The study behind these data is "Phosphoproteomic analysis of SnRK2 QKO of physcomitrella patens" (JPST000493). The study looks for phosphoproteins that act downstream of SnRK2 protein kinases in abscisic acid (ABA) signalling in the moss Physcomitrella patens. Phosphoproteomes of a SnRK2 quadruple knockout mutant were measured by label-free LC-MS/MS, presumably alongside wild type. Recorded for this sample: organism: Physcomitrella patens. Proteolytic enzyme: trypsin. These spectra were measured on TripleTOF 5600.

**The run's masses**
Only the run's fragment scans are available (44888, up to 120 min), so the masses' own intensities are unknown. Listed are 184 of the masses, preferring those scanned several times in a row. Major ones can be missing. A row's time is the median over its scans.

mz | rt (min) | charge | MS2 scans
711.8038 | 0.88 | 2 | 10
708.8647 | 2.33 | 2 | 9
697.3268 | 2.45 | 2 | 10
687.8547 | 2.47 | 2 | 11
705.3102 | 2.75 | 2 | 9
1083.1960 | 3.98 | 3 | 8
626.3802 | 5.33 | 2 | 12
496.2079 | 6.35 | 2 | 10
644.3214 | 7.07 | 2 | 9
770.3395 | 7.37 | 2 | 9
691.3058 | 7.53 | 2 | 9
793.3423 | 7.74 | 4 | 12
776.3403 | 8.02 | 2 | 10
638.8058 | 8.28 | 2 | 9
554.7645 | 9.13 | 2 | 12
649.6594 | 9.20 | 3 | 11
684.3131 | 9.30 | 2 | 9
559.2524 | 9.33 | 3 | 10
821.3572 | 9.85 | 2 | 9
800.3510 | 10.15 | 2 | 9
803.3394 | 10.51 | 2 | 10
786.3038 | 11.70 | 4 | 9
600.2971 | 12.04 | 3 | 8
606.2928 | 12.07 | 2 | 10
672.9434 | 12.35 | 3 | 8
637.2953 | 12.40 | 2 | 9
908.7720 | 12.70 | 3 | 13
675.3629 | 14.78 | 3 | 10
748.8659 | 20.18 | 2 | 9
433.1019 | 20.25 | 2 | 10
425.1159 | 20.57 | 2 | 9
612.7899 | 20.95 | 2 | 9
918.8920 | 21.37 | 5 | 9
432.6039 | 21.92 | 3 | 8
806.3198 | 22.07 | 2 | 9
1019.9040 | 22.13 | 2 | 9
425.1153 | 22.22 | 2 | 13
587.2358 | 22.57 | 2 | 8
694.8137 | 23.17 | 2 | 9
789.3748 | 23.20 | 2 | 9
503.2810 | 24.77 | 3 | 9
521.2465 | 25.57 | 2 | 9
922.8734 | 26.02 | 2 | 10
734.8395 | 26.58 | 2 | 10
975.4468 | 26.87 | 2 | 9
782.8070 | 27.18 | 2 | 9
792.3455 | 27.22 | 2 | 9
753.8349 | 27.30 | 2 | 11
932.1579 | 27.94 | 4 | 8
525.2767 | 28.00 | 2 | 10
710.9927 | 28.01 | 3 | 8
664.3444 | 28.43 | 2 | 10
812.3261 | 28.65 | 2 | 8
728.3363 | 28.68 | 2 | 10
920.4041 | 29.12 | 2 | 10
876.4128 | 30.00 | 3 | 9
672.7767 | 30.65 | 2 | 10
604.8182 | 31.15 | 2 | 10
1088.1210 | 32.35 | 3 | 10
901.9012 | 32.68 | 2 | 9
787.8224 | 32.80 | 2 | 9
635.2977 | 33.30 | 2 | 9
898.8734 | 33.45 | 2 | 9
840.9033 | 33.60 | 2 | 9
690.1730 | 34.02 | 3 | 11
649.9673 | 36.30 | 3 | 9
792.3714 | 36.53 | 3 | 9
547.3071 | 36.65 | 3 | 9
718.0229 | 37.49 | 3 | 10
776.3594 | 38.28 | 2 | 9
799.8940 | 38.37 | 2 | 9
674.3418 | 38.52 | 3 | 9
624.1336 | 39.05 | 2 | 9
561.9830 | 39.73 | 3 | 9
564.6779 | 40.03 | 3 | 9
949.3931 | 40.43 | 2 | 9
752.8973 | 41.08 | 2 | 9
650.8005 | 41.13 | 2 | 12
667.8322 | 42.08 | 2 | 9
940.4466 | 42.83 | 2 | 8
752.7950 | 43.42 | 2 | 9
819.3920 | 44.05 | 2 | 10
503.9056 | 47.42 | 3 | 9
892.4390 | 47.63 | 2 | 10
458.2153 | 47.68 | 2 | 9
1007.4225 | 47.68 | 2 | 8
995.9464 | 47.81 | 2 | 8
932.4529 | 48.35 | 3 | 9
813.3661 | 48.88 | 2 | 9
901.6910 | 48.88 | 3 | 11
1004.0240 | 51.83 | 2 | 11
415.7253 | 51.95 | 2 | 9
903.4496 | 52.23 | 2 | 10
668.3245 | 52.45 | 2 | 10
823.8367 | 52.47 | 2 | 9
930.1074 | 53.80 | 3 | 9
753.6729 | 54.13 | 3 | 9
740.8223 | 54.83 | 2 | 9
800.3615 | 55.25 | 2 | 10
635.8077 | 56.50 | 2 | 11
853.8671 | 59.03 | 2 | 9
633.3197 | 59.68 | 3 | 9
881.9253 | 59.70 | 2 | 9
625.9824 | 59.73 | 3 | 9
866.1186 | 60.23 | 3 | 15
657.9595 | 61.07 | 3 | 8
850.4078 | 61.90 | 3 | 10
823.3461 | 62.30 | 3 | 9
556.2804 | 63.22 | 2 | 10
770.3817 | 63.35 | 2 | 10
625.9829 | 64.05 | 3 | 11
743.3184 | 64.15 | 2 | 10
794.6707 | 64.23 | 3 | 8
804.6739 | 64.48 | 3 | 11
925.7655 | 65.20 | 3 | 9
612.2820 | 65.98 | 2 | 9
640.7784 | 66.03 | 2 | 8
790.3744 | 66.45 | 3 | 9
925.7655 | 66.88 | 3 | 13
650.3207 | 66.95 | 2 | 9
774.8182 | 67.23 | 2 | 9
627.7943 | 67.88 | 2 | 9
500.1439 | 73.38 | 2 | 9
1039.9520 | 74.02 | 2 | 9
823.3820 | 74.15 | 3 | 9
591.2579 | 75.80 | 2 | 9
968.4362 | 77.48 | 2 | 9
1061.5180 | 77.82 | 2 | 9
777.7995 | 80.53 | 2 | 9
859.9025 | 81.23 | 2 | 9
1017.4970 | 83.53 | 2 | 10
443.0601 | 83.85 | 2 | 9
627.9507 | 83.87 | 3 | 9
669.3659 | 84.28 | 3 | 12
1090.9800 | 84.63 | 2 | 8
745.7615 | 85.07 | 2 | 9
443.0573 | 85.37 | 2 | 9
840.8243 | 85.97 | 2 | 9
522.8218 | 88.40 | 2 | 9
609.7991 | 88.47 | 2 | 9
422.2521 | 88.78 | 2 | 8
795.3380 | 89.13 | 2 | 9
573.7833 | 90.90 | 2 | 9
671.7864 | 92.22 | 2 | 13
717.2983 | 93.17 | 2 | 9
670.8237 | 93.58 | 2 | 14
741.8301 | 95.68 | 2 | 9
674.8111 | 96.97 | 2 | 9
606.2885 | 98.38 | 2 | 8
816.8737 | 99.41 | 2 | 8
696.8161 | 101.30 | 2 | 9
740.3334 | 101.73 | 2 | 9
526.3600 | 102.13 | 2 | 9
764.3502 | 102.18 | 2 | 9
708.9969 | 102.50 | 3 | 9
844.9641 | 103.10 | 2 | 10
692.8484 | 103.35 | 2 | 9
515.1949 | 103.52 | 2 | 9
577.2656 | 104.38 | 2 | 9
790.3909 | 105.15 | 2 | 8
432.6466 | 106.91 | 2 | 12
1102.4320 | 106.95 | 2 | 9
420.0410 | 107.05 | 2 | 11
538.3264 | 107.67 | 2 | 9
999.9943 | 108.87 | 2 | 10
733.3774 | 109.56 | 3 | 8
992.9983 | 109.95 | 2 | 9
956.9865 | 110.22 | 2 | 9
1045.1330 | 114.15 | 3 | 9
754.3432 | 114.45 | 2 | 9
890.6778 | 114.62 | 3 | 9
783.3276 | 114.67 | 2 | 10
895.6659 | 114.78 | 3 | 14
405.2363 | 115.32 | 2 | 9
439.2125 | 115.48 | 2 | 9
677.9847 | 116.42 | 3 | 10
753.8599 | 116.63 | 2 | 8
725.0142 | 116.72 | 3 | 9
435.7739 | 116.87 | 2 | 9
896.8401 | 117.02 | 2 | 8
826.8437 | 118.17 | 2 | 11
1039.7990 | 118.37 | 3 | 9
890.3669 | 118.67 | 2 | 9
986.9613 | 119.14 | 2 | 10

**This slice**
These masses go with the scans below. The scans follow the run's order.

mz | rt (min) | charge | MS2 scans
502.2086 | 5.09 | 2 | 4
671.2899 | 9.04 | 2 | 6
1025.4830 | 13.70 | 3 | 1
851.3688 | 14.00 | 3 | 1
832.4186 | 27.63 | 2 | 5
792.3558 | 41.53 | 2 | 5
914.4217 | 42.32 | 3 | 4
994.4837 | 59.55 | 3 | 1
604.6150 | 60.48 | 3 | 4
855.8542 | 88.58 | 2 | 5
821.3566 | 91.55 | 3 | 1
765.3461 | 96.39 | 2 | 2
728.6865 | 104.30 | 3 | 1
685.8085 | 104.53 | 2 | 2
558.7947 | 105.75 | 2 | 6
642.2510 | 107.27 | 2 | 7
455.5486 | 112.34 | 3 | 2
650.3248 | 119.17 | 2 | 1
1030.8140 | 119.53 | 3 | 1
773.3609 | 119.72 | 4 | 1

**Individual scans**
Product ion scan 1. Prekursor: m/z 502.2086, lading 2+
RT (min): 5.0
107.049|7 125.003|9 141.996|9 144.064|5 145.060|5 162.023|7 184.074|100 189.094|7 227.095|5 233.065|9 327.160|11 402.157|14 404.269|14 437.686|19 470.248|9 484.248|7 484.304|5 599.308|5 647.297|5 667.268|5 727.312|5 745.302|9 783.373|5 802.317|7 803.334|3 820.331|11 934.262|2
ID: no peptide assigned

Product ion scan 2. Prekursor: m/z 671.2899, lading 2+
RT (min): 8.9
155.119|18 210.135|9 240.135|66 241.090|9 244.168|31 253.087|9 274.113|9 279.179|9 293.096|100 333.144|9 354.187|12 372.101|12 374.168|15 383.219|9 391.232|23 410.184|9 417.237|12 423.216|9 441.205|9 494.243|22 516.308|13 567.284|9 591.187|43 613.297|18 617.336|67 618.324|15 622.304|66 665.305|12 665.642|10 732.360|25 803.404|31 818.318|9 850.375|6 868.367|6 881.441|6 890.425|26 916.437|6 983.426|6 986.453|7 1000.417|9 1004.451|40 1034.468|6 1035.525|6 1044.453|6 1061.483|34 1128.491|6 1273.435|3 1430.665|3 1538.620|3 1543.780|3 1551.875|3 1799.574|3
ID: S[Phospho]IGNSADPEFPK, confident
Peak assignments:
| m/z | ion |
|---|---|
| 240.135 | b3-H3PO4 |
| 244.168 | y2 |
| 391.232 | y3 |
| 441.205 | b5-H3PO4 |
| 617.336 | y5 |
| 622.304 | precursor-H3PO4(2+) |
| 732.360 | y6 |
| 803.404 | y7 |
| 890.425 | y8 |
| 986.453 | y9-H2O |
| 1000.417 | b10-H3PO4 |
| 1004.451 | y9 |
| 1044.453 | y10-NH3 |
| 1061.483 | y10 |

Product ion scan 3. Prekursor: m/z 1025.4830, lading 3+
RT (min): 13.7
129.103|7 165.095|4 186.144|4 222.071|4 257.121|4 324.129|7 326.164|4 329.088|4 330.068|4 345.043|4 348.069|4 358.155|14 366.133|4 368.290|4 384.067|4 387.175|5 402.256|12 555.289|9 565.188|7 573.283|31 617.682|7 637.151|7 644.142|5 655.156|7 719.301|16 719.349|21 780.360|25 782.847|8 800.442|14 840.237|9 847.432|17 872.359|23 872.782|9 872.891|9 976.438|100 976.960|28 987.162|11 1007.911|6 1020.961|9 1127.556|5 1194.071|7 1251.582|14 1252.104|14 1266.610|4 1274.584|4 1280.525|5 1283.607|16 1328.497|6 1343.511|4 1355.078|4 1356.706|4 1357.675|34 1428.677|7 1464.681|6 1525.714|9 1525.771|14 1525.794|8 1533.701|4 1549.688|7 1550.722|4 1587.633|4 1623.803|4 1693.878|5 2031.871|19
ID: KEESVPEVASASS[Phospho]PAPAPMAEEPKAEEVK, likely; or KEESVPEVASAS[Phospho]SPAPAPMAEEPKAEEVK, unlikely
Too few site-determining ions to place the modification firmly.
Peak assignments, taking the likeliest candidate:
| m/z | ion |
|---|---|
| 129.103 | y1-H2O |
| 555.289 | b5-H2O |
| 573.283 | b5 |
| 800.442 | y7 |
| 847.432 | y16(2+) |
| 1127.556 | b11 |
| 1194.071 | y23-H2O(2+) |
| 1251.582 | y24(2+) |
| 1252.104 | y25-H3PO4(2+) |
| 1283.607 | b13-H3PO4 |
| 1357.675 | y12 |
| 1428.677 | y13 |
| 1464.681 | b28(2+) |
| 1525.771 | y14 |
| 1549.688 | b15 |
| 1693.878 | y16 |

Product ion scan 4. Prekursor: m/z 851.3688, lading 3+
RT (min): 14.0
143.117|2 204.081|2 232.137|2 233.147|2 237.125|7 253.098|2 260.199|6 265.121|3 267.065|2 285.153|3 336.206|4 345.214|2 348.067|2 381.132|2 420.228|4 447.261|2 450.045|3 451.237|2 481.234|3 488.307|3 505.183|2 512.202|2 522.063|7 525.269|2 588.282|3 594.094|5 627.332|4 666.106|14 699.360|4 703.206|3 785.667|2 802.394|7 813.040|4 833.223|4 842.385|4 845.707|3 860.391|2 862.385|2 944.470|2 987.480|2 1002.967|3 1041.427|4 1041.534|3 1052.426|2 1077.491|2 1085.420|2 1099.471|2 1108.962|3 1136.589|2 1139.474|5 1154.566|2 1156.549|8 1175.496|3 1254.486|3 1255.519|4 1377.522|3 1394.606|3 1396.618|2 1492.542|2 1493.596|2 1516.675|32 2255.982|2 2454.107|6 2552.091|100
ID: VVHDGQSHTVDYES[Phospho]DEGEDILK, probable
Peak assignments:
| m/z | ion |
|---|---|
| 260.199 | y2 |
| 336.206 | b3 |
| 451.237 | b4 |
| 481.234 | b9(2+) |
| 488.307 | y4 |
| 588.282 | b11(2+) |
| 842.385 | b8-H2O |
| 845.707 | precursor-NH3(3+) |
| 860.391 | b8 |
| 987.480 | y9-H3PO4 |
| 1041.427 | b19-H3PO4(2+) |
| 1085.420 | y9 |
| 1108.962 | y19(2+) |
| 1377.522 | y11 |
| 1394.606 | y12-H3PO4 |
| 2255.982 | y20-H3PO4 |
| 2552.091 | precursor |

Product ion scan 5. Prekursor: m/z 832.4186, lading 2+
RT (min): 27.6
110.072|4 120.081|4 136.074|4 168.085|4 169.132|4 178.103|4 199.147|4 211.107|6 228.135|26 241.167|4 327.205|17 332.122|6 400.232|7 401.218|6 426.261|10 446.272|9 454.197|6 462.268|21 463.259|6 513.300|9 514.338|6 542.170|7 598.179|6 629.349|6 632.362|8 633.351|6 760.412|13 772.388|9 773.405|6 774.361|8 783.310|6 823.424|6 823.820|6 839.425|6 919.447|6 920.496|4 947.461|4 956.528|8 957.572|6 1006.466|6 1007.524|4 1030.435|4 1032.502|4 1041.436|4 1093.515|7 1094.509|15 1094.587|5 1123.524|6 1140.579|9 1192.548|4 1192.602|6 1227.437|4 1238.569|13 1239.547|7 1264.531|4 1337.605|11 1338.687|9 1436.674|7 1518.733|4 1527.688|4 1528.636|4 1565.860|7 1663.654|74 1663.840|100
ID: VQVVDS[Phospho]PVQSVGLEK, confident
Peak assignments:
| m/z | ion |
|---|---|
| 211.107 | b2-NH3 |
| 228.135 | b2 |
| 327.205 | b3 |
| 632.362 | y6 |
| 760.412 | y7 |
| 774.361 | y14-NH3(2+) |
| 823.424 | precursor-H2O(2+) |
| 956.528 | y9 |
| 1123.524 | y10 |
| 1140.579 | y11-H3PO4 |
| 1238.569 | y11 |
| 1663.840 | precursor |

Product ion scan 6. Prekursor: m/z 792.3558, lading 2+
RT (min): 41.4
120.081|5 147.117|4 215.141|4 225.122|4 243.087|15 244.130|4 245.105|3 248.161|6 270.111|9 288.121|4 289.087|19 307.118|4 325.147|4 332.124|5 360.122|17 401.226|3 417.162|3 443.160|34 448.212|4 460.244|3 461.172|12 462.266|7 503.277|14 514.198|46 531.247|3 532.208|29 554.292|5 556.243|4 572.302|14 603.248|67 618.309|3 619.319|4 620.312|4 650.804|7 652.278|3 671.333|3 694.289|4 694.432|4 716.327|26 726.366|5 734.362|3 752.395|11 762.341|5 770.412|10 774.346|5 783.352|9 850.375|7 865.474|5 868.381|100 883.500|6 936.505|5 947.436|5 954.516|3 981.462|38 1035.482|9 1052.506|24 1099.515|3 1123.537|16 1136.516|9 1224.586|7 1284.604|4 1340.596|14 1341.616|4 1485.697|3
ID: [Acetyl]-MDATAALPTS[Phospho]PSATK, confident
Peak assignments:
| m/z | ion |
|---|---|
| 244.130 | internal ATA |
| 248.161 | y2 |
| 270.111 | internal DAT-H2O |
| 288.121 | internal DAT |
| 289.087 | b2 |
| 332.124 | a3 |
| 360.122 | b3 |
| 443.160 | b4-H2O |
| 461.172 | b4 |
| 503.277 | y5 |
| 514.198 | b5-H2O |
| 532.208 | b5 |
| 572.302 | y6-H3PO4 |
| 603.248 | b6 |
| 652.278 | y6-H2O |
| 716.327 | b7 |
| 770.412 | y8-H3PO4 |
| 783.352 | precursor-H2O(2+) |
| 850.375 | y8-H2O |
| 868.381 | y8 |
| 883.500 | y9-H3PO4 |
| 954.516 | y10-H3PO4 |
| 981.462 | y9 |
| 1035.482 | y10-NH3 |
| 1052.506 | y10 |
| 1123.537 | y11 |
| 1224.586 | y12 |

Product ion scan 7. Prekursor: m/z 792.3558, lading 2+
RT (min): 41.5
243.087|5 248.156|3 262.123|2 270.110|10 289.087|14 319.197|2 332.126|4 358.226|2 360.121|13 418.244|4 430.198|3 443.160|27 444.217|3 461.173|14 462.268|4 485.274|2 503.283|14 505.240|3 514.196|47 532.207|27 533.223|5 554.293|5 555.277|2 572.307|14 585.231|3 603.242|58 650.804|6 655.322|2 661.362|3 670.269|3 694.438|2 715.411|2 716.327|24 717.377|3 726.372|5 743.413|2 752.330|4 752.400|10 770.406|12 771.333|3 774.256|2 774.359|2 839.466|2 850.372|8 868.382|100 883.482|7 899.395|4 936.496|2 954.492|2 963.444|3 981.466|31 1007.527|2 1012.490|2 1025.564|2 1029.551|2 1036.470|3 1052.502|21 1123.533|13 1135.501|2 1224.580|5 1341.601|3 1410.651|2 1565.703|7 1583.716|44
The same precursor as scan 6 and at about the same time. The peaks in common include scan 6's b7, y2, y5, y8, y9, y10, y11 and y12.
ID: [Acetyl]-MDATAALPTS[Phospho]PSATK, confident
Peak assignments:
| m/z | ion |
|---|---|
| 248.156 | y2 |
| 289.087 | b2 |
| 319.197 | y3 |
| 332.126 | a3 |
| 360.121 | b3 |
| 443.160 | b4-H2O |
| 461.173 | b4 |
| 485.274 | y5-H2O |
| 503.283 | y5 |
| 514.196 | b5-H2O |
| 532.207 | b5 |
| 572.307 | y6-H3PO4 |
| 585.231 | b6-H2O |
| 603.242 | b6 |
| 670.269 | y6 |
| 716.327 | b7 |
| 770.406 | y8-H3PO4 |
| 771.333 | y7 |
| 850.372 | y8-H2O |
| 868.382 | y8 |
| 883.482 | y9-H3PO4 |
| 963.444 | y9-H2O |
| 981.466 | y9 |
| 1025.564 | y11-H3PO4 |
| 1052.502 | y10 |
| 1123.533 | y11 |
| 1224.580 | y12 |
| 1410.651 | y14 |

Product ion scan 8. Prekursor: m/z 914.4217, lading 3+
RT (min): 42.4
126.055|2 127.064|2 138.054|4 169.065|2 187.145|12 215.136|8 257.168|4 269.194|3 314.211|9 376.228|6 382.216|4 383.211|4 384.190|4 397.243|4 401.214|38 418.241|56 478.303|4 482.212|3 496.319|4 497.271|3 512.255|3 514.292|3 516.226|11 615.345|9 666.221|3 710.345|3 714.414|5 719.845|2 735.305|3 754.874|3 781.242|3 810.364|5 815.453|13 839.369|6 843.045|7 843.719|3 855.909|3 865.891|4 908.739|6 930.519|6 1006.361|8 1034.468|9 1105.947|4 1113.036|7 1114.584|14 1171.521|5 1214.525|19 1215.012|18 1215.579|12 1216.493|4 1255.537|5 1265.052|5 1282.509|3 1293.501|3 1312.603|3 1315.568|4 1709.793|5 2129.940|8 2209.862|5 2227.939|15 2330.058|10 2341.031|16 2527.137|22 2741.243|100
ID: TIVSLC[Carbamidomethyl]NEDSNARS[Phospho]PSDTVTIPER, likely; or TIVSLC[Carbamidomethyl]NEDS[Phospho]NARSPSDTVTIPER, unlikely
Too few site-determining ions to place the modification firmly.
Peak assignments, taking the likeliest candidate:
| m/z | ion |
|---|---|
| 187.145 | a2 |
| 215.136 | b2 |
| 314.211 | b3 |
| 383.211 | y3-H2O |
| 384.190 | y3-NH3 |
| 401.214 | y3 |
| 496.319 | b5-H2O |
| 497.271 | y4-NH3 |
| 514.292 | y4 |
| 615.345 | y5 |
| 710.345 | y12-H2O(2+) |
| 714.414 | y6 |
| 754.874 | y13(2+) |
| 815.453 | y7 |
| 843.045 | y22(3+) |
| 908.739 | precursor-NH3(3+) |
| 1034.468 | y18(2+) |
| 1105.947 | b20-NH3(2+) |
| 1114.584 | y10 |
| 1214.525 | y21(2+) |
| 1216.493 | b11-NH3 |
| 1255.537 | y22-NH3(2+) |
| 1709.793 | y15 |
| 2129.940 | b20-H3PO4 |
| 2227.939 | b20 |
| 2330.058 | y21-H3PO4 |
| 2341.031 | b21 |
| 2527.137 | y22 |
| 2741.243 | precursor |

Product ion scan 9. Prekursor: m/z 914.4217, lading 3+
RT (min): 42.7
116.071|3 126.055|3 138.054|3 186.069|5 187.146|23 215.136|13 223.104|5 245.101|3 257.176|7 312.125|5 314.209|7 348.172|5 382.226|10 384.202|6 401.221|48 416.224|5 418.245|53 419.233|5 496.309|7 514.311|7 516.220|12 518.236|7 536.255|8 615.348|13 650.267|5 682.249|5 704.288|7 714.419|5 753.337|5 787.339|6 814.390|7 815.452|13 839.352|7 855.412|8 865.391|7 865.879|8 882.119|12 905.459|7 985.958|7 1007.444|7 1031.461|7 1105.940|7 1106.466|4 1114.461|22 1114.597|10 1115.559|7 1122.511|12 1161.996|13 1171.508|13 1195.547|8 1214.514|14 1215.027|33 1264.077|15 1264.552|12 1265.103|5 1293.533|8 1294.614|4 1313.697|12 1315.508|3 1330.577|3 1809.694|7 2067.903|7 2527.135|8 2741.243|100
ID: TIVSLC[Carbamidomethyl]NEDSNARS[Phospho]PSDTVTIPER, likely; or TIVSLC[Carbamidomethyl]NEDS[Phospho]NARSPSDTVTIPER, unlikely; or TIVSLC[Carbamidomethyl]NEDSNARSPS[Phospho]DTVTIPER, unlikely
Too few site-determining ions to place the modification firmly.
Peak assignments, taking the likeliest candidate:
| m/z | ion |
|---|---|
| 187.146 | a2 |
| 215.136 | b2 |
| 314.209 | b3 |
| 401.221 | y3 |
| 496.309 | b5-H2O |
| 615.348 | y5 |
| 714.419 | y6 |
| 815.452 | y7 |
| 855.412 | y15(2+) |
| 1105.940 | y19-NH3(2+) |
| 1114.461 | b20(2+) |
| 1161.996 | b21-H2O(2+) |
| 1214.514 | y21(2+) |
| 1264.077 | y22(2+) |
| 1264.552 | y11-NH3 |
| 2067.903 | y18 |
| 2527.135 | y22 |
| 2741.243 | precursor |

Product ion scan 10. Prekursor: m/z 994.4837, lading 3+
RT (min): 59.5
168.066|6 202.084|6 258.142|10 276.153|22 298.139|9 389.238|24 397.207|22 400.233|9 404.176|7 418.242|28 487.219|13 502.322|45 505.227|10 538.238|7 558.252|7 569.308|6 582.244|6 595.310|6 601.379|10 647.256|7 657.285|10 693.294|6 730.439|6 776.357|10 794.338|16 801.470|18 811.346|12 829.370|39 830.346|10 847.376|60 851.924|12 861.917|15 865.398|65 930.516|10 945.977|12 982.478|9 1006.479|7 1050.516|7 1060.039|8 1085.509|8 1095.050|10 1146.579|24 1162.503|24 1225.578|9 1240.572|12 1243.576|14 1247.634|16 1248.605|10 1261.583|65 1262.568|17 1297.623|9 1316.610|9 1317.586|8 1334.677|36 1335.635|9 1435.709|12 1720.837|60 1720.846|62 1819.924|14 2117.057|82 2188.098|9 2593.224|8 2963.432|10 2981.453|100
ID: NSTTTSTTAPAEVPTSTSTSEEAEVLIEK, confident
Peak assignments:
| m/z | ion |
|---|---|
| 202.084 | b2 |
| 258.142 | y2-H2O |
| 276.153 | y2 |
| 298.139 | internal PAE |
| 389.238 | y3 |
| 397.207 | internal PAEV |
| 404.176 | b4 |
| 487.219 | b5-H2O |
| 502.322 | y4 |
| 505.227 | b5 |
| 595.310 | internal PAEVPT |
| 693.294 | b7 |
| 730.439 | y6 |
| 776.357 | b8-H2O |
| 794.338 | b8 |
| 801.470 | y7 |
| 847.376 | b9-H2O |
| 851.924 | y16-H2O(2+) |
| 865.398 | b9 |
| 930.516 | y8 |
| 1050.516 | y20-NH3(2+) |
| 1146.579 | y10 |
| 1162.503 | b12 |
| 1243.576 | b13-H2O |
| 1247.634 | y11 |
| 1261.583 | b13 |
| 1334.677 | y12 |
| 1435.709 | y13 |
| 1720.846 | y16 |
| 1819.924 | y17 |
| 2117.057 | y20 |
| 2188.098 | y21 |
| 2593.224 | b26 |

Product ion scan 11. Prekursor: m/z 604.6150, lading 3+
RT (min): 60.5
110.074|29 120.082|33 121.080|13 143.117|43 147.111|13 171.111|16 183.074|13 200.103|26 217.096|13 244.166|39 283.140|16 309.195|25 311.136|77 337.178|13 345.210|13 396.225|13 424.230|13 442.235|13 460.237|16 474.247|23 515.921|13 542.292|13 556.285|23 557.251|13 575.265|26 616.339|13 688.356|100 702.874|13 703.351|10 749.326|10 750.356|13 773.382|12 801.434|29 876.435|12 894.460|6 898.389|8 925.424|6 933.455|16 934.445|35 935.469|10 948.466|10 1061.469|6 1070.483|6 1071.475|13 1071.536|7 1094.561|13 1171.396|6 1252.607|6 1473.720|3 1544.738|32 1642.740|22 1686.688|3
ID: no confident match

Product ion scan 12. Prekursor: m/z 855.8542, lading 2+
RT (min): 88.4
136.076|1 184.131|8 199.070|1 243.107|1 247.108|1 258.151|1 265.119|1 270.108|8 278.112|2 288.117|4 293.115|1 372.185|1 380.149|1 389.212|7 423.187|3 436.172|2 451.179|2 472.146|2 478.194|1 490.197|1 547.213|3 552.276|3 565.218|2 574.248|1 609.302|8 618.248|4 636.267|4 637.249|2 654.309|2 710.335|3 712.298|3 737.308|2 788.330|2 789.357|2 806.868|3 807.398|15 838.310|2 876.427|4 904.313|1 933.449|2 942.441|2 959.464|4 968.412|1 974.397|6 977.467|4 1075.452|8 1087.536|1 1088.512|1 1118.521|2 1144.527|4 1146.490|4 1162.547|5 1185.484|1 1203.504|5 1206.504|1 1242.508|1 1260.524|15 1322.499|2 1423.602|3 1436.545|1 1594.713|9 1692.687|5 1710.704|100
ID: ASEYGGATS[Phospho]PTGYNQK, confident
Peak assignments:
| m/z | ion |
|---|---|
| 136.076 | imm(Y) |
| 243.107 | internal NQ |
| 265.119 | internal EY-CO |
| 270.108 | b3-H2O |
| 278.112 | internal YN |
| 288.117 | b3 |
| 293.115 | internal EY |
| 372.185 | y3-NH3 |
| 389.212 | y3 |
| 423.187 | a4 |
| 451.179 | b4 |
| 490.197 | b5-H2O |
| 547.213 | b6-H2O |
| 552.276 | y4 |
| 565.218 | b6 |
| 609.302 | y5 |
| 618.248 | b7-H2O |
| 636.267 | b7 |
| 710.335 | y6 |
| 712.298 | y13(2+) |
| 737.308 | b8 |
| 806.868 | precursor-H3PO4(2+) |
| 807.398 | y7 |
| 876.427 | y8-H3PO4 |
| 904.313 | b9 |
| 974.397 | y8 |
| 977.467 | y9-H3PO4 |
| 1075.452 | y9 |
| 1146.490 | y10 |
| 1162.547 | y12-H3PO4 |
| 1185.484 | y11-H2O |
| 1203.504 | y11 |
| 1242.508 | y12-H2O |
| 1260.524 | y12 |
| 1322.499 | b13 |
| 1423.602 | y13 |
| 1436.545 | b14 |
| 1710.704 | precursor |

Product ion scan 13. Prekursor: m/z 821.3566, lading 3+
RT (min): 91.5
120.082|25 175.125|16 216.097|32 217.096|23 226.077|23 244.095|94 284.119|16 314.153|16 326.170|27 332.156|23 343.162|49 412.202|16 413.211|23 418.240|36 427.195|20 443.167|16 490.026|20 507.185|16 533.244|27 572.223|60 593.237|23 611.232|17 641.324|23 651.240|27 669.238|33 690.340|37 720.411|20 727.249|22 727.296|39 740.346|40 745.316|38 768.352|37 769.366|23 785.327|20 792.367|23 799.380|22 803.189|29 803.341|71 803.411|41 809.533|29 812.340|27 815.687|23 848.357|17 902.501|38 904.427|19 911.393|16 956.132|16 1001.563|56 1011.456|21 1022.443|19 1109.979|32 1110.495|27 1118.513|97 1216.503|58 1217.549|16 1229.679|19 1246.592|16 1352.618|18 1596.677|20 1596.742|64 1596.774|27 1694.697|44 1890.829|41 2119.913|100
ID: NEVGGDPVPFSFPES[Phospho]PHNNWR, probable
Peak assignments:
| m/z | ion |
|---|---|
| 120.082 | imm(F) |
| 216.097 | a2 |
| 244.095 | b2 |
| 343.162 | b3 |
| 412.202 | y6(2+) |
| 572.223 | b6 |
| 768.352 | b8 |
| 815.687 | precursor-NH3(3+) |
| 1011.456 | y18-H3PO4(2+) |
| 1109.979 | y19(2+) |
| 1118.513 | y9-H3PO4 |
| 1216.503 | y9 |
| 1246.592 | b12 |
| 1352.618 | y11-H3PO4 |
| 1596.742 | y13-H3PO4 |
| 1694.697 | y13 |
| 1890.829 | y15 |
| 2119.913 | y18 |
Another precursor seems to contribute: DSPLDIVVINDTGGVK, 2+, precursor 821.44. Ions: y7 690.340, y9 902.501, y10 1001.563, y12 1229.679

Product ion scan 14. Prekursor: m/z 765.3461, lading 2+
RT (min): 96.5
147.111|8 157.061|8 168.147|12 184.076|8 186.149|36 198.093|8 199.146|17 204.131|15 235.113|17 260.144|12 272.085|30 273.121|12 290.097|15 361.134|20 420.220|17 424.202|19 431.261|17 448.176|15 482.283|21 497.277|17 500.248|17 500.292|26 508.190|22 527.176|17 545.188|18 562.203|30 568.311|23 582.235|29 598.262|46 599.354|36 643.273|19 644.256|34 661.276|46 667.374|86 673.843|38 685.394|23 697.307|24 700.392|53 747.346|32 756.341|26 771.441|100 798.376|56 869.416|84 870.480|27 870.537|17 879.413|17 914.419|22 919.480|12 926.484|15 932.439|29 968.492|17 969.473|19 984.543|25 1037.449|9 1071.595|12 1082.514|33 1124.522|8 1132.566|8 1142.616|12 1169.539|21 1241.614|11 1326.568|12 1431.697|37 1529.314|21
ID: SSDASNVATVS[Phospho]GGIGK, confident
Peak assignments:
| m/z | ion |
|---|---|
| 147.111 | y1 |
| 157.061 | b2-H2O |
| 204.131 | y2 |
| 272.085 | b3-H2O |
| 273.121 | internal ASN |
| 290.097 | b3 |
| 361.134 | b4 |
| 431.261 | y5 |
| 448.176 | b5 |
| 500.292 | y6-H3PO4 |
| 545.188 | b6-NH3 |
| 562.203 | b6 |
| 598.262 | y6 |
| 599.354 | y7-H3PO4 |
| 643.273 | b7-H2O |
| 644.256 | b7-NH3 |
| 661.276 | b7 |
| 700.392 | y8-H3PO4 |
| 756.341 | precursor-H2O(2+) |
| 771.441 | y9-H3PO4 |
| 798.376 | y8 |
| 869.416 | y9 |
| 914.419 | b10-H2O |
| 932.439 | b10 |
| 968.492 | y10 |
| 984.543 | y11-H3PO4 |
| 1071.595 | y12-H3PO4 |
| 1082.514 | y11 |
| 1142.616 | y13-H3PO4 |
| 1169.539 | y12 |
| 1326.568 | b14 |

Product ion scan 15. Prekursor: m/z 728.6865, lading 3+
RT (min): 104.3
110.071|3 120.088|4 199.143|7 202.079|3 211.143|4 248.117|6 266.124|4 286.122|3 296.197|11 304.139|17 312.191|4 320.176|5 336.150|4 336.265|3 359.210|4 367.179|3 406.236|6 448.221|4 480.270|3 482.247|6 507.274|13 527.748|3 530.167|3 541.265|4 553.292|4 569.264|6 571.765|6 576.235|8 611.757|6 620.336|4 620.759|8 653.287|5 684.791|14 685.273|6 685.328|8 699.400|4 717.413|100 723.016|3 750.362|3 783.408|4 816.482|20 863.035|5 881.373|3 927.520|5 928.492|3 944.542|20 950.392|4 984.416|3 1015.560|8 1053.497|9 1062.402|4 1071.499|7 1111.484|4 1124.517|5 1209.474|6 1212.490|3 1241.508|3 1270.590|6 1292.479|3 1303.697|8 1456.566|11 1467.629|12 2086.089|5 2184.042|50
ID: S[Phospho]PHQHTLSNSAQVPLTSTAK, confident
Peak assignments:
| m/z | ion |
|---|---|
| 110.071 | imm(H) |
| 211.143 | internal PL |
| 266.124 | internal HQ |
| 304.139 | b3-H3PO4 |
| 312.191 | internal PLT |
| 359.210 | y7(2+) |
| 406.236 | y4 |
| 507.274 | y5 |
| 530.167 | b4 |
| 569.264 | b5-H3PO4 |
| 571.765 | b11-H3PO4(2+) |
| 576.235 | b10-H2O(2+) |
| 611.757 | b11-H2O(2+) |
| 620.759 | b11(2+) |
| 684.791 | b12(2+) |
| 685.328 | b13-H3PO4(2+) |
| 699.400 | y7-H2O |
| 717.413 | y7 |
| 723.016 | precursor-NH3(3+) |
| 816.482 | y8 |
| 881.373 | b7 |
| 927.520 | y9-NH3 |
| 944.542 | y9 |
| 950.392 | b8-H2O |
| 1015.560 | y10 |
| 1071.499 | b10-H3PO4 |
| 1270.590 | b12-H3PO4 |
| 1303.697 | y13 |
| 1467.629 | b13 |
| 2184.042 | precursor |

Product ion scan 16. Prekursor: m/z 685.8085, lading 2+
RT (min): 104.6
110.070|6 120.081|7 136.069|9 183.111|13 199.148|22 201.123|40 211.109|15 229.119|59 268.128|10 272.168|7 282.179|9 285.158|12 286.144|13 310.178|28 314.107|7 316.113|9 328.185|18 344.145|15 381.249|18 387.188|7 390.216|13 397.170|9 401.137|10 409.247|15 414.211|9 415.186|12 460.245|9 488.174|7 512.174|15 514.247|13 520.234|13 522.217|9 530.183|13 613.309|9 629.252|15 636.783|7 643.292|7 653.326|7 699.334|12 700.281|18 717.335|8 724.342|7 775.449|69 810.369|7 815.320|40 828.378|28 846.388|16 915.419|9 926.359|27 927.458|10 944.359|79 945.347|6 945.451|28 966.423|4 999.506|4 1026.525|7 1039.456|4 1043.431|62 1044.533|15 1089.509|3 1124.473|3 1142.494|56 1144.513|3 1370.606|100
ID: EVVVEDAVESS[Phospho]K, probable
Peak assignments:
| m/z | ion |
|---|---|
| 201.123 | a2 |
| 211.109 | b2-H2O |
| 229.119 | b2 |
| 310.178 | b3-H2O |
| 314.107 | y2 |
| 316.113 | internal EDA |
| 328.185 | b3 |
| 344.145 | internal VED |
| 387.188 | internal AVES |
| 401.137 | y3 |
| 409.247 | b4-H2O |
| 512.174 | y4-H2O |
| 522.217 | y9(2+) |
| 530.183 | y4 |
| 629.252 | y5 |
| 653.326 | b6-H2O |
| 700.281 | y6 |
| 717.335 | y7-H3PO4 |
| 724.342 | b7-H2O |
| 815.320 | y7 |
| 846.388 | y8-H3PO4 |
| 926.359 | y8-H2O |
| 944.359 | y8 |
| 945.451 | y9-H3PO4 |
| 1043.431 | y9 |
| 1044.533 | y10-H3PO4 |
| 1124.473 | y10-H2O |
| 1142.494 | y10 |
| 1370.606 | precursor |

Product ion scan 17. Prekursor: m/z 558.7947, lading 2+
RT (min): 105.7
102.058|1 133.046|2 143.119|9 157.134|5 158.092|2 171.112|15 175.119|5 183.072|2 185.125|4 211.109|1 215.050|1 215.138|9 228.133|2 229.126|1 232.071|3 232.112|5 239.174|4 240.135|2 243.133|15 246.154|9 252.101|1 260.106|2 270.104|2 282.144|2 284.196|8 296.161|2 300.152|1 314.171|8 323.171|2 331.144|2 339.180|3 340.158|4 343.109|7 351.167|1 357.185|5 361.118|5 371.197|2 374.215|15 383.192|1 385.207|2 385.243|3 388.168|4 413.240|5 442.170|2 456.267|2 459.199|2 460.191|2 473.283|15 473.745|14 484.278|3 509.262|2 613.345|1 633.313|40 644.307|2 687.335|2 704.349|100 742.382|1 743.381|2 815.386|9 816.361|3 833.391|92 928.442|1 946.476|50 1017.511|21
ID: VALEAC[Carbamidomethyl]VQAR, confident
Peak assignments:
| m/z | ion |
|---|---|
| 143.119 | a2 |
| 158.092 | y1-NH3 |
| 171.112 | b2 |
| 175.119 | y1 |
| 215.138 | internal LE-CO |
| 228.133 | internal VQ |
| 232.112 | internal C[Carbamidomethyl]V-CO |
| 243.133 | internal LE |
| 246.154 | y2 |
| 260.106 | internal C[Carbamidomethyl]V |
| 284.196 | b3 |
| 296.161 | internal ALE-H2O |
| 314.171 | internal ALE |
| 331.144 | internal AC[Carbamidomethyl]V |
| 343.109 | internal EAC[Carbamidomethyl]-H2O |
| 357.185 | y3-NH3 |
| 361.118 | internal EAC[Carbamidomethyl] |
| 374.215 | y3 |
| 385.207 | internal ALEA |
| 385.243 | a4 |
| 388.168 | internal C[Carbamidomethyl]VQ |
| 413.240 | b4 |
| 459.199 | internal AC[Carbamidomethyl]VQ |
| 473.283 | y4 |
| 473.745 | y8(2+) |
| 484.278 | b5 |
| 509.262 | y9(2+) |
| 633.313 | y5 |
| 644.307 | b6 |
| 704.349 | y6 |
| 743.381 | b7 |
| 815.386 | y7-H2O |
| 816.361 | y7-NH3 |
| 833.391 | y7 |
| 946.476 | y8 |
| 1017.511 | y9 |

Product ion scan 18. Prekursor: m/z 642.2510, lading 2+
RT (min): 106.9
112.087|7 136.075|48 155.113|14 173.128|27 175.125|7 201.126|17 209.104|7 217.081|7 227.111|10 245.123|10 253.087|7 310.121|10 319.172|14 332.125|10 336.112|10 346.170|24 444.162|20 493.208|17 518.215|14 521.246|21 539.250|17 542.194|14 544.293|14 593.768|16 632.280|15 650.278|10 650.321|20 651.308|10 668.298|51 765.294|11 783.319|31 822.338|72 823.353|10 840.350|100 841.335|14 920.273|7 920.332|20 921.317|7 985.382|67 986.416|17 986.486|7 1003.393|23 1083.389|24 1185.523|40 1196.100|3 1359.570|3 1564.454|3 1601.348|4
ID: SLY[Phospho]GDEGYGSR, likely; or S[Phospho]LYGDEGYGSR, unlikely
Too few site-determining ions to place the modification firmly.
Peak assignments, taking the likeliest candidate:
| m/z | ion |
|---|---|
| 112.087 | imm(R-NH3) |
| 136.075 | imm(Y) |
| 173.128 | a2 |
| 201.126 | b2 |
| 245.123 | y2-NH3 |
| 319.172 | y3 |
| 521.246 | y5-H2O |
| 539.250 | y5 |
| 542.194 | y9(2+) |
| 650.278 | y6-H2O |
| 668.298 | y6 |
| 783.319 | y7 |
| 822.338 | y8-H2O |
| 840.350 | y8 |
| 1083.389 | y9 |

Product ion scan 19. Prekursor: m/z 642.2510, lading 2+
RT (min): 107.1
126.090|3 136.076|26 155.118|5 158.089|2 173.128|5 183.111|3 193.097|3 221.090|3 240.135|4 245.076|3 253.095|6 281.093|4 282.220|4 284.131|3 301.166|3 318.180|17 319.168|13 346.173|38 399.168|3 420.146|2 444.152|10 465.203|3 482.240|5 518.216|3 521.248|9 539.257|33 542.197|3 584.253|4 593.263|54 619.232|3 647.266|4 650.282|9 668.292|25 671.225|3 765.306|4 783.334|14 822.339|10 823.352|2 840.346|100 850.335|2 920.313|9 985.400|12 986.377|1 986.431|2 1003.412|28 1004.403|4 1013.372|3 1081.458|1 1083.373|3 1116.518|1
ID: S[Phospho]LYGDEGYGSR, confident
Peak assignments:
| m/z | ion |
|---|---|
| 136.076 | imm(Y) |
| 158.089 | y1-NH3 |
| 183.111 | b2-H3PO4 |
| 193.097 | internal YG-CO |
| 221.090 | internal YG |
| 245.076 | internal DE |
| 253.095 | a2 |
| 281.093 | b2 |
| 301.166 | y3-H2O |
| 319.168 | y3 |
| 346.173 | b3-H3PO4 |
| 444.152 | b3 |
| 465.203 | y4-NH3 |
| 482.240 | y4 |
| 518.216 | b5-H3PO4 |
| 521.248 | y5-H2O |
| 539.257 | y5 |
| 593.263 | precursor-H3PO4(2+) |
| 647.266 | b6-H3PO4 |
| 650.282 | y6-H2O |
| 668.292 | y6 |
| 765.306 | y7-H2O |
| 783.334 | y7 |
| 822.339 | y8-H2O |
| 840.346 | y8 |
| 985.400 | y9-H2O |
| 986.377 | y9-NH3 |
| 1003.412 | y9 |
| 1116.518 | y10 |

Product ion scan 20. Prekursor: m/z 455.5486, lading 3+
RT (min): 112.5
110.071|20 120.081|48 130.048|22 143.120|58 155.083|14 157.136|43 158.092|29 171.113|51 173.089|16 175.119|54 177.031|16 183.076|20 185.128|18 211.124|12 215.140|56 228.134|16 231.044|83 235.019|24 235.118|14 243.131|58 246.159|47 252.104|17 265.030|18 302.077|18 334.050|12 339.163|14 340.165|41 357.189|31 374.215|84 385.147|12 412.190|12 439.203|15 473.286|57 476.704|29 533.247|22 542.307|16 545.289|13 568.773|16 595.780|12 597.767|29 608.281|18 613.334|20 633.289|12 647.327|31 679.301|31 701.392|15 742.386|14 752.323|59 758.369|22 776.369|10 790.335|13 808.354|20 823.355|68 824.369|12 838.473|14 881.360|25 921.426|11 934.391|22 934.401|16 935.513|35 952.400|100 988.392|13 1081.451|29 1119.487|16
Compared with scan 17, the neutral mass is about 248.05 Da heavier. Recurring here: that scan's b2, y1, y2, y3 and y4. Shifted by that mass, divided by the ion's charge: scan 17's y5 to 881.360, y6 to 952.400, y7 to 1081.451, y8(2+) to 597.767, y9(2+) to 633.289.
ID: VALEAC[Glutathione]VQAR, probable
Peak assignments:
| m/z | ion |
|---|---|
| 143.120 | a2 |
| 158.092 | y1-NH3 |
| 171.113 | b2 |
| 175.119 | y1 |
| 246.159 | y2 |
| 357.189 | y3-NH3 |
| 374.215 | y3 |
| 473.286 | y4 |
| 476.704 | y6(2+) |
| 597.767 | y8(2+) |
| 633.289 | y9(2+) |
| 881.360 | y5 |
| 952.400 | y6 |
| 1081.451 | y7 |
| 1119.487 | b8 |

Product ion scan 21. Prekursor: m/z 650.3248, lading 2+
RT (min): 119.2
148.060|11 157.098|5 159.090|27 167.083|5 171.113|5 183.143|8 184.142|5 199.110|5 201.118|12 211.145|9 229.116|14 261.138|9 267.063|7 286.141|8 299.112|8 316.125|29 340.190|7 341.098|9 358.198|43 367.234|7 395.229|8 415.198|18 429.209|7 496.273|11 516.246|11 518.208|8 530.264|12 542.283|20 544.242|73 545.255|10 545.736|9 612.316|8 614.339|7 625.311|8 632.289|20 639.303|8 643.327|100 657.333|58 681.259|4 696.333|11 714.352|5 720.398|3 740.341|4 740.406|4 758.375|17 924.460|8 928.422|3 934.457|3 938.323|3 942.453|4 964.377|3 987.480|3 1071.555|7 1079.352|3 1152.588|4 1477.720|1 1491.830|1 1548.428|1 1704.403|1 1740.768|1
ID: DIWEITPSPLE, confident
Peak assignments:
| m/z | ion |
|---|---|
| 148.060 | y1 |
| 159.090 | imm(W) |
| 171.113 | internal TP-CO |
| 199.110 | internal TP |
| 211.145 | internal PL |
| 229.116 | b2 |
| 286.141 | internal TPS |
| 340.190 | y3-H2O |
| 358.198 | y3 |
| 395.229 | internal PSPL |
| 415.198 | b3 |
| 516.246 | a4 |
| 530.264 | internal WEIT |
| 542.283 | y5 |
| 544.242 | b4 |
| 625.311 | y6-H2O |
| 639.303 | b5-H2O |
| 643.327 | y6 |
| 657.333 | b5 |
| 758.375 | b6 |
| 924.460 | b8-H2O |
| 942.453 | b8 |
| 1071.555 | y9 |
| 1152.588 | b10 |

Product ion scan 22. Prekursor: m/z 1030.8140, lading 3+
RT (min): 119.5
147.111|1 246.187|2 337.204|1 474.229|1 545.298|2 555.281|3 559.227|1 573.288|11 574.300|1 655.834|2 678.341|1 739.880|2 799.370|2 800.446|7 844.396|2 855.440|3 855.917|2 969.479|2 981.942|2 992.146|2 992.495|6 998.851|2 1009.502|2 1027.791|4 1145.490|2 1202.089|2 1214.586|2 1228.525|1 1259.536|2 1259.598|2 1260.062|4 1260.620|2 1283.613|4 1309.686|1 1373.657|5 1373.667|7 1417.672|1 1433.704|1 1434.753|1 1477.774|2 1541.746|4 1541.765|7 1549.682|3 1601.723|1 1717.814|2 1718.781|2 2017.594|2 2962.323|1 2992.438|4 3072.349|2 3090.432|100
ID: KEESVPEVASASS[Phospho]PAPAPM[Oxidation]AEEPKAEEVK, probable
Peak assignments:
| m/z | ion |
|---|---|
| 147.111 | y1 |
| 555.281 | b5-H2O |
| 573.288 | b5 |
| 678.341 | y12-H2O(2+) |
| 799.370 | b7 |
| 800.446 | y7 |
| 855.440 | y16(2+) |
| 969.479 | b9 |
| 1214.586 | b12 |
| 1259.598 | y24(2+) |
| 1283.613 | b13-H3PO4 |
| 1373.657 | y12 |
| 1541.746 | y14 |
| 1549.682 | b15 |
| 2962.323 | y28 |

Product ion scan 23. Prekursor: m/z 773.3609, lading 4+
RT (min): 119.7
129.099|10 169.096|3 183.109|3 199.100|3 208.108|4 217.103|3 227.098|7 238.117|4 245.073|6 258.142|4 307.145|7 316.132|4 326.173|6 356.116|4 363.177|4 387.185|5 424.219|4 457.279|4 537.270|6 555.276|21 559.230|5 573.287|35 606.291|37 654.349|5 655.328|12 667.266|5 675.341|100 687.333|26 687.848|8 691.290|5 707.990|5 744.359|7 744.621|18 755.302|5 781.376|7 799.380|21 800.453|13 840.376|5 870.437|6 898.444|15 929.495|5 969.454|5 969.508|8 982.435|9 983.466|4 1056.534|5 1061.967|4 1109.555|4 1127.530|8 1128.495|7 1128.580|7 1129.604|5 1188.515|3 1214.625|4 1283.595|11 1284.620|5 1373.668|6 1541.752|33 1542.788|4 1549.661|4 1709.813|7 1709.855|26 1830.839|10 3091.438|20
The same neutral mass as scan 22, in a different charge state and at about the same time. Shared peaks include scan 22's b5, b7, b15, y7, y12 and y14.
ID: KEESVPEVASASS[Phospho]PAPAPM[Oxidation]AEEPKAEEVK, likely; or KEESVPEVASAS[Phospho]SPAPAPM[Oxidation]AEEPKAEEVK, unlikely
Too few site-determining ions to place the modification firmly.
Peak assignments, taking the likeliest candidate:
| m/z | ion |
|---|---|
| 169.096 | internal PA |
| 258.142 | b2 |
| 316.132 | internal APM[Oxidation] |
| 326.173 | internal VPE |
| 387.185 | b3 |
| 555.276 | b5-H2O |
| 573.287 | b5 |
| 654.349 | internal PKAEEV |
| 687.333 | y12(2+) |
| 691.290 | b13(2+) |
| 707.990 | y20(3+) |
| 781.376 | b7-H2O |
| 799.380 | b7 |
| 800.453 | y7 |
| 898.444 | b8 |
| 929.495 | y8 |
| 969.508 | b9 |
| 982.435 | y18(2+) |
| 1056.534 | b10 |
| 1109.555 | b11-H2O |
| 1283.595 | b13-H3PO4 |
| 1373.668 | y12 |
| 1541.752 | y14 |
| 1549.661 | b15 |
| 1709.855 | y16 |

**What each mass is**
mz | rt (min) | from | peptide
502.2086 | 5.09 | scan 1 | no label
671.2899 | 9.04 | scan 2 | S[Phospho]IGNSADPEFPK
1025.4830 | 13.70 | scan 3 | KEESVPEVASASS[Phospho]PAPAPMAEEPKAEEVK (site uncertain)
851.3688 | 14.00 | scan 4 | VVHDGQSHTVDYES[Phospho]DEGEDILK
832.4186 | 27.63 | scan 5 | VQVVDS[Phospho]PVQSVGLEK
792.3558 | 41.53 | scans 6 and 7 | [Acetyl]-MDATAALPTS[Phospho]PSATK
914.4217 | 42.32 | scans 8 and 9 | TIVSLC[Carbamidomethyl]NEDSNARS[Phospho]PSDTVTIPER (site uncertain)
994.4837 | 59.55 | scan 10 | NSTTTSTTAPAEVPTSTSTSEEAEVLIEK
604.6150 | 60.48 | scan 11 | no label
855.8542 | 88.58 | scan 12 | ASEYGGATS[Phospho]PTGYNQK
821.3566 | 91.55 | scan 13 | NEVGGDPVPFSFPES[Phospho]PHNNWR
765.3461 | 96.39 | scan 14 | SSDASNVATVS[Phospho]GGIGK
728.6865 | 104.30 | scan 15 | S[Phospho]PHQHTLSNSAQVPLTSTAK
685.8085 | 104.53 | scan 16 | EVVVEDAVESS[Phospho]K
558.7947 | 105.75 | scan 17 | VALEAC[Carbamidomethyl]VQAR
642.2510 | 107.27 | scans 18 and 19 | S[Phospho]LYGDEGYGSR
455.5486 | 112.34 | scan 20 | VALEAC[Glutathione]VQAR
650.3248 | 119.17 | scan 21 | DIWEITPSPLE
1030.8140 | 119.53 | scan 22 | KEESVPEVASASS[Phospho]PAPAPM[Oxidation]AEEPKAEEVK
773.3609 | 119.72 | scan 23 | KEESVPEVASASS[Phospho]PAPAPM[Oxidation]AEEPKAEEVK (site uncertain)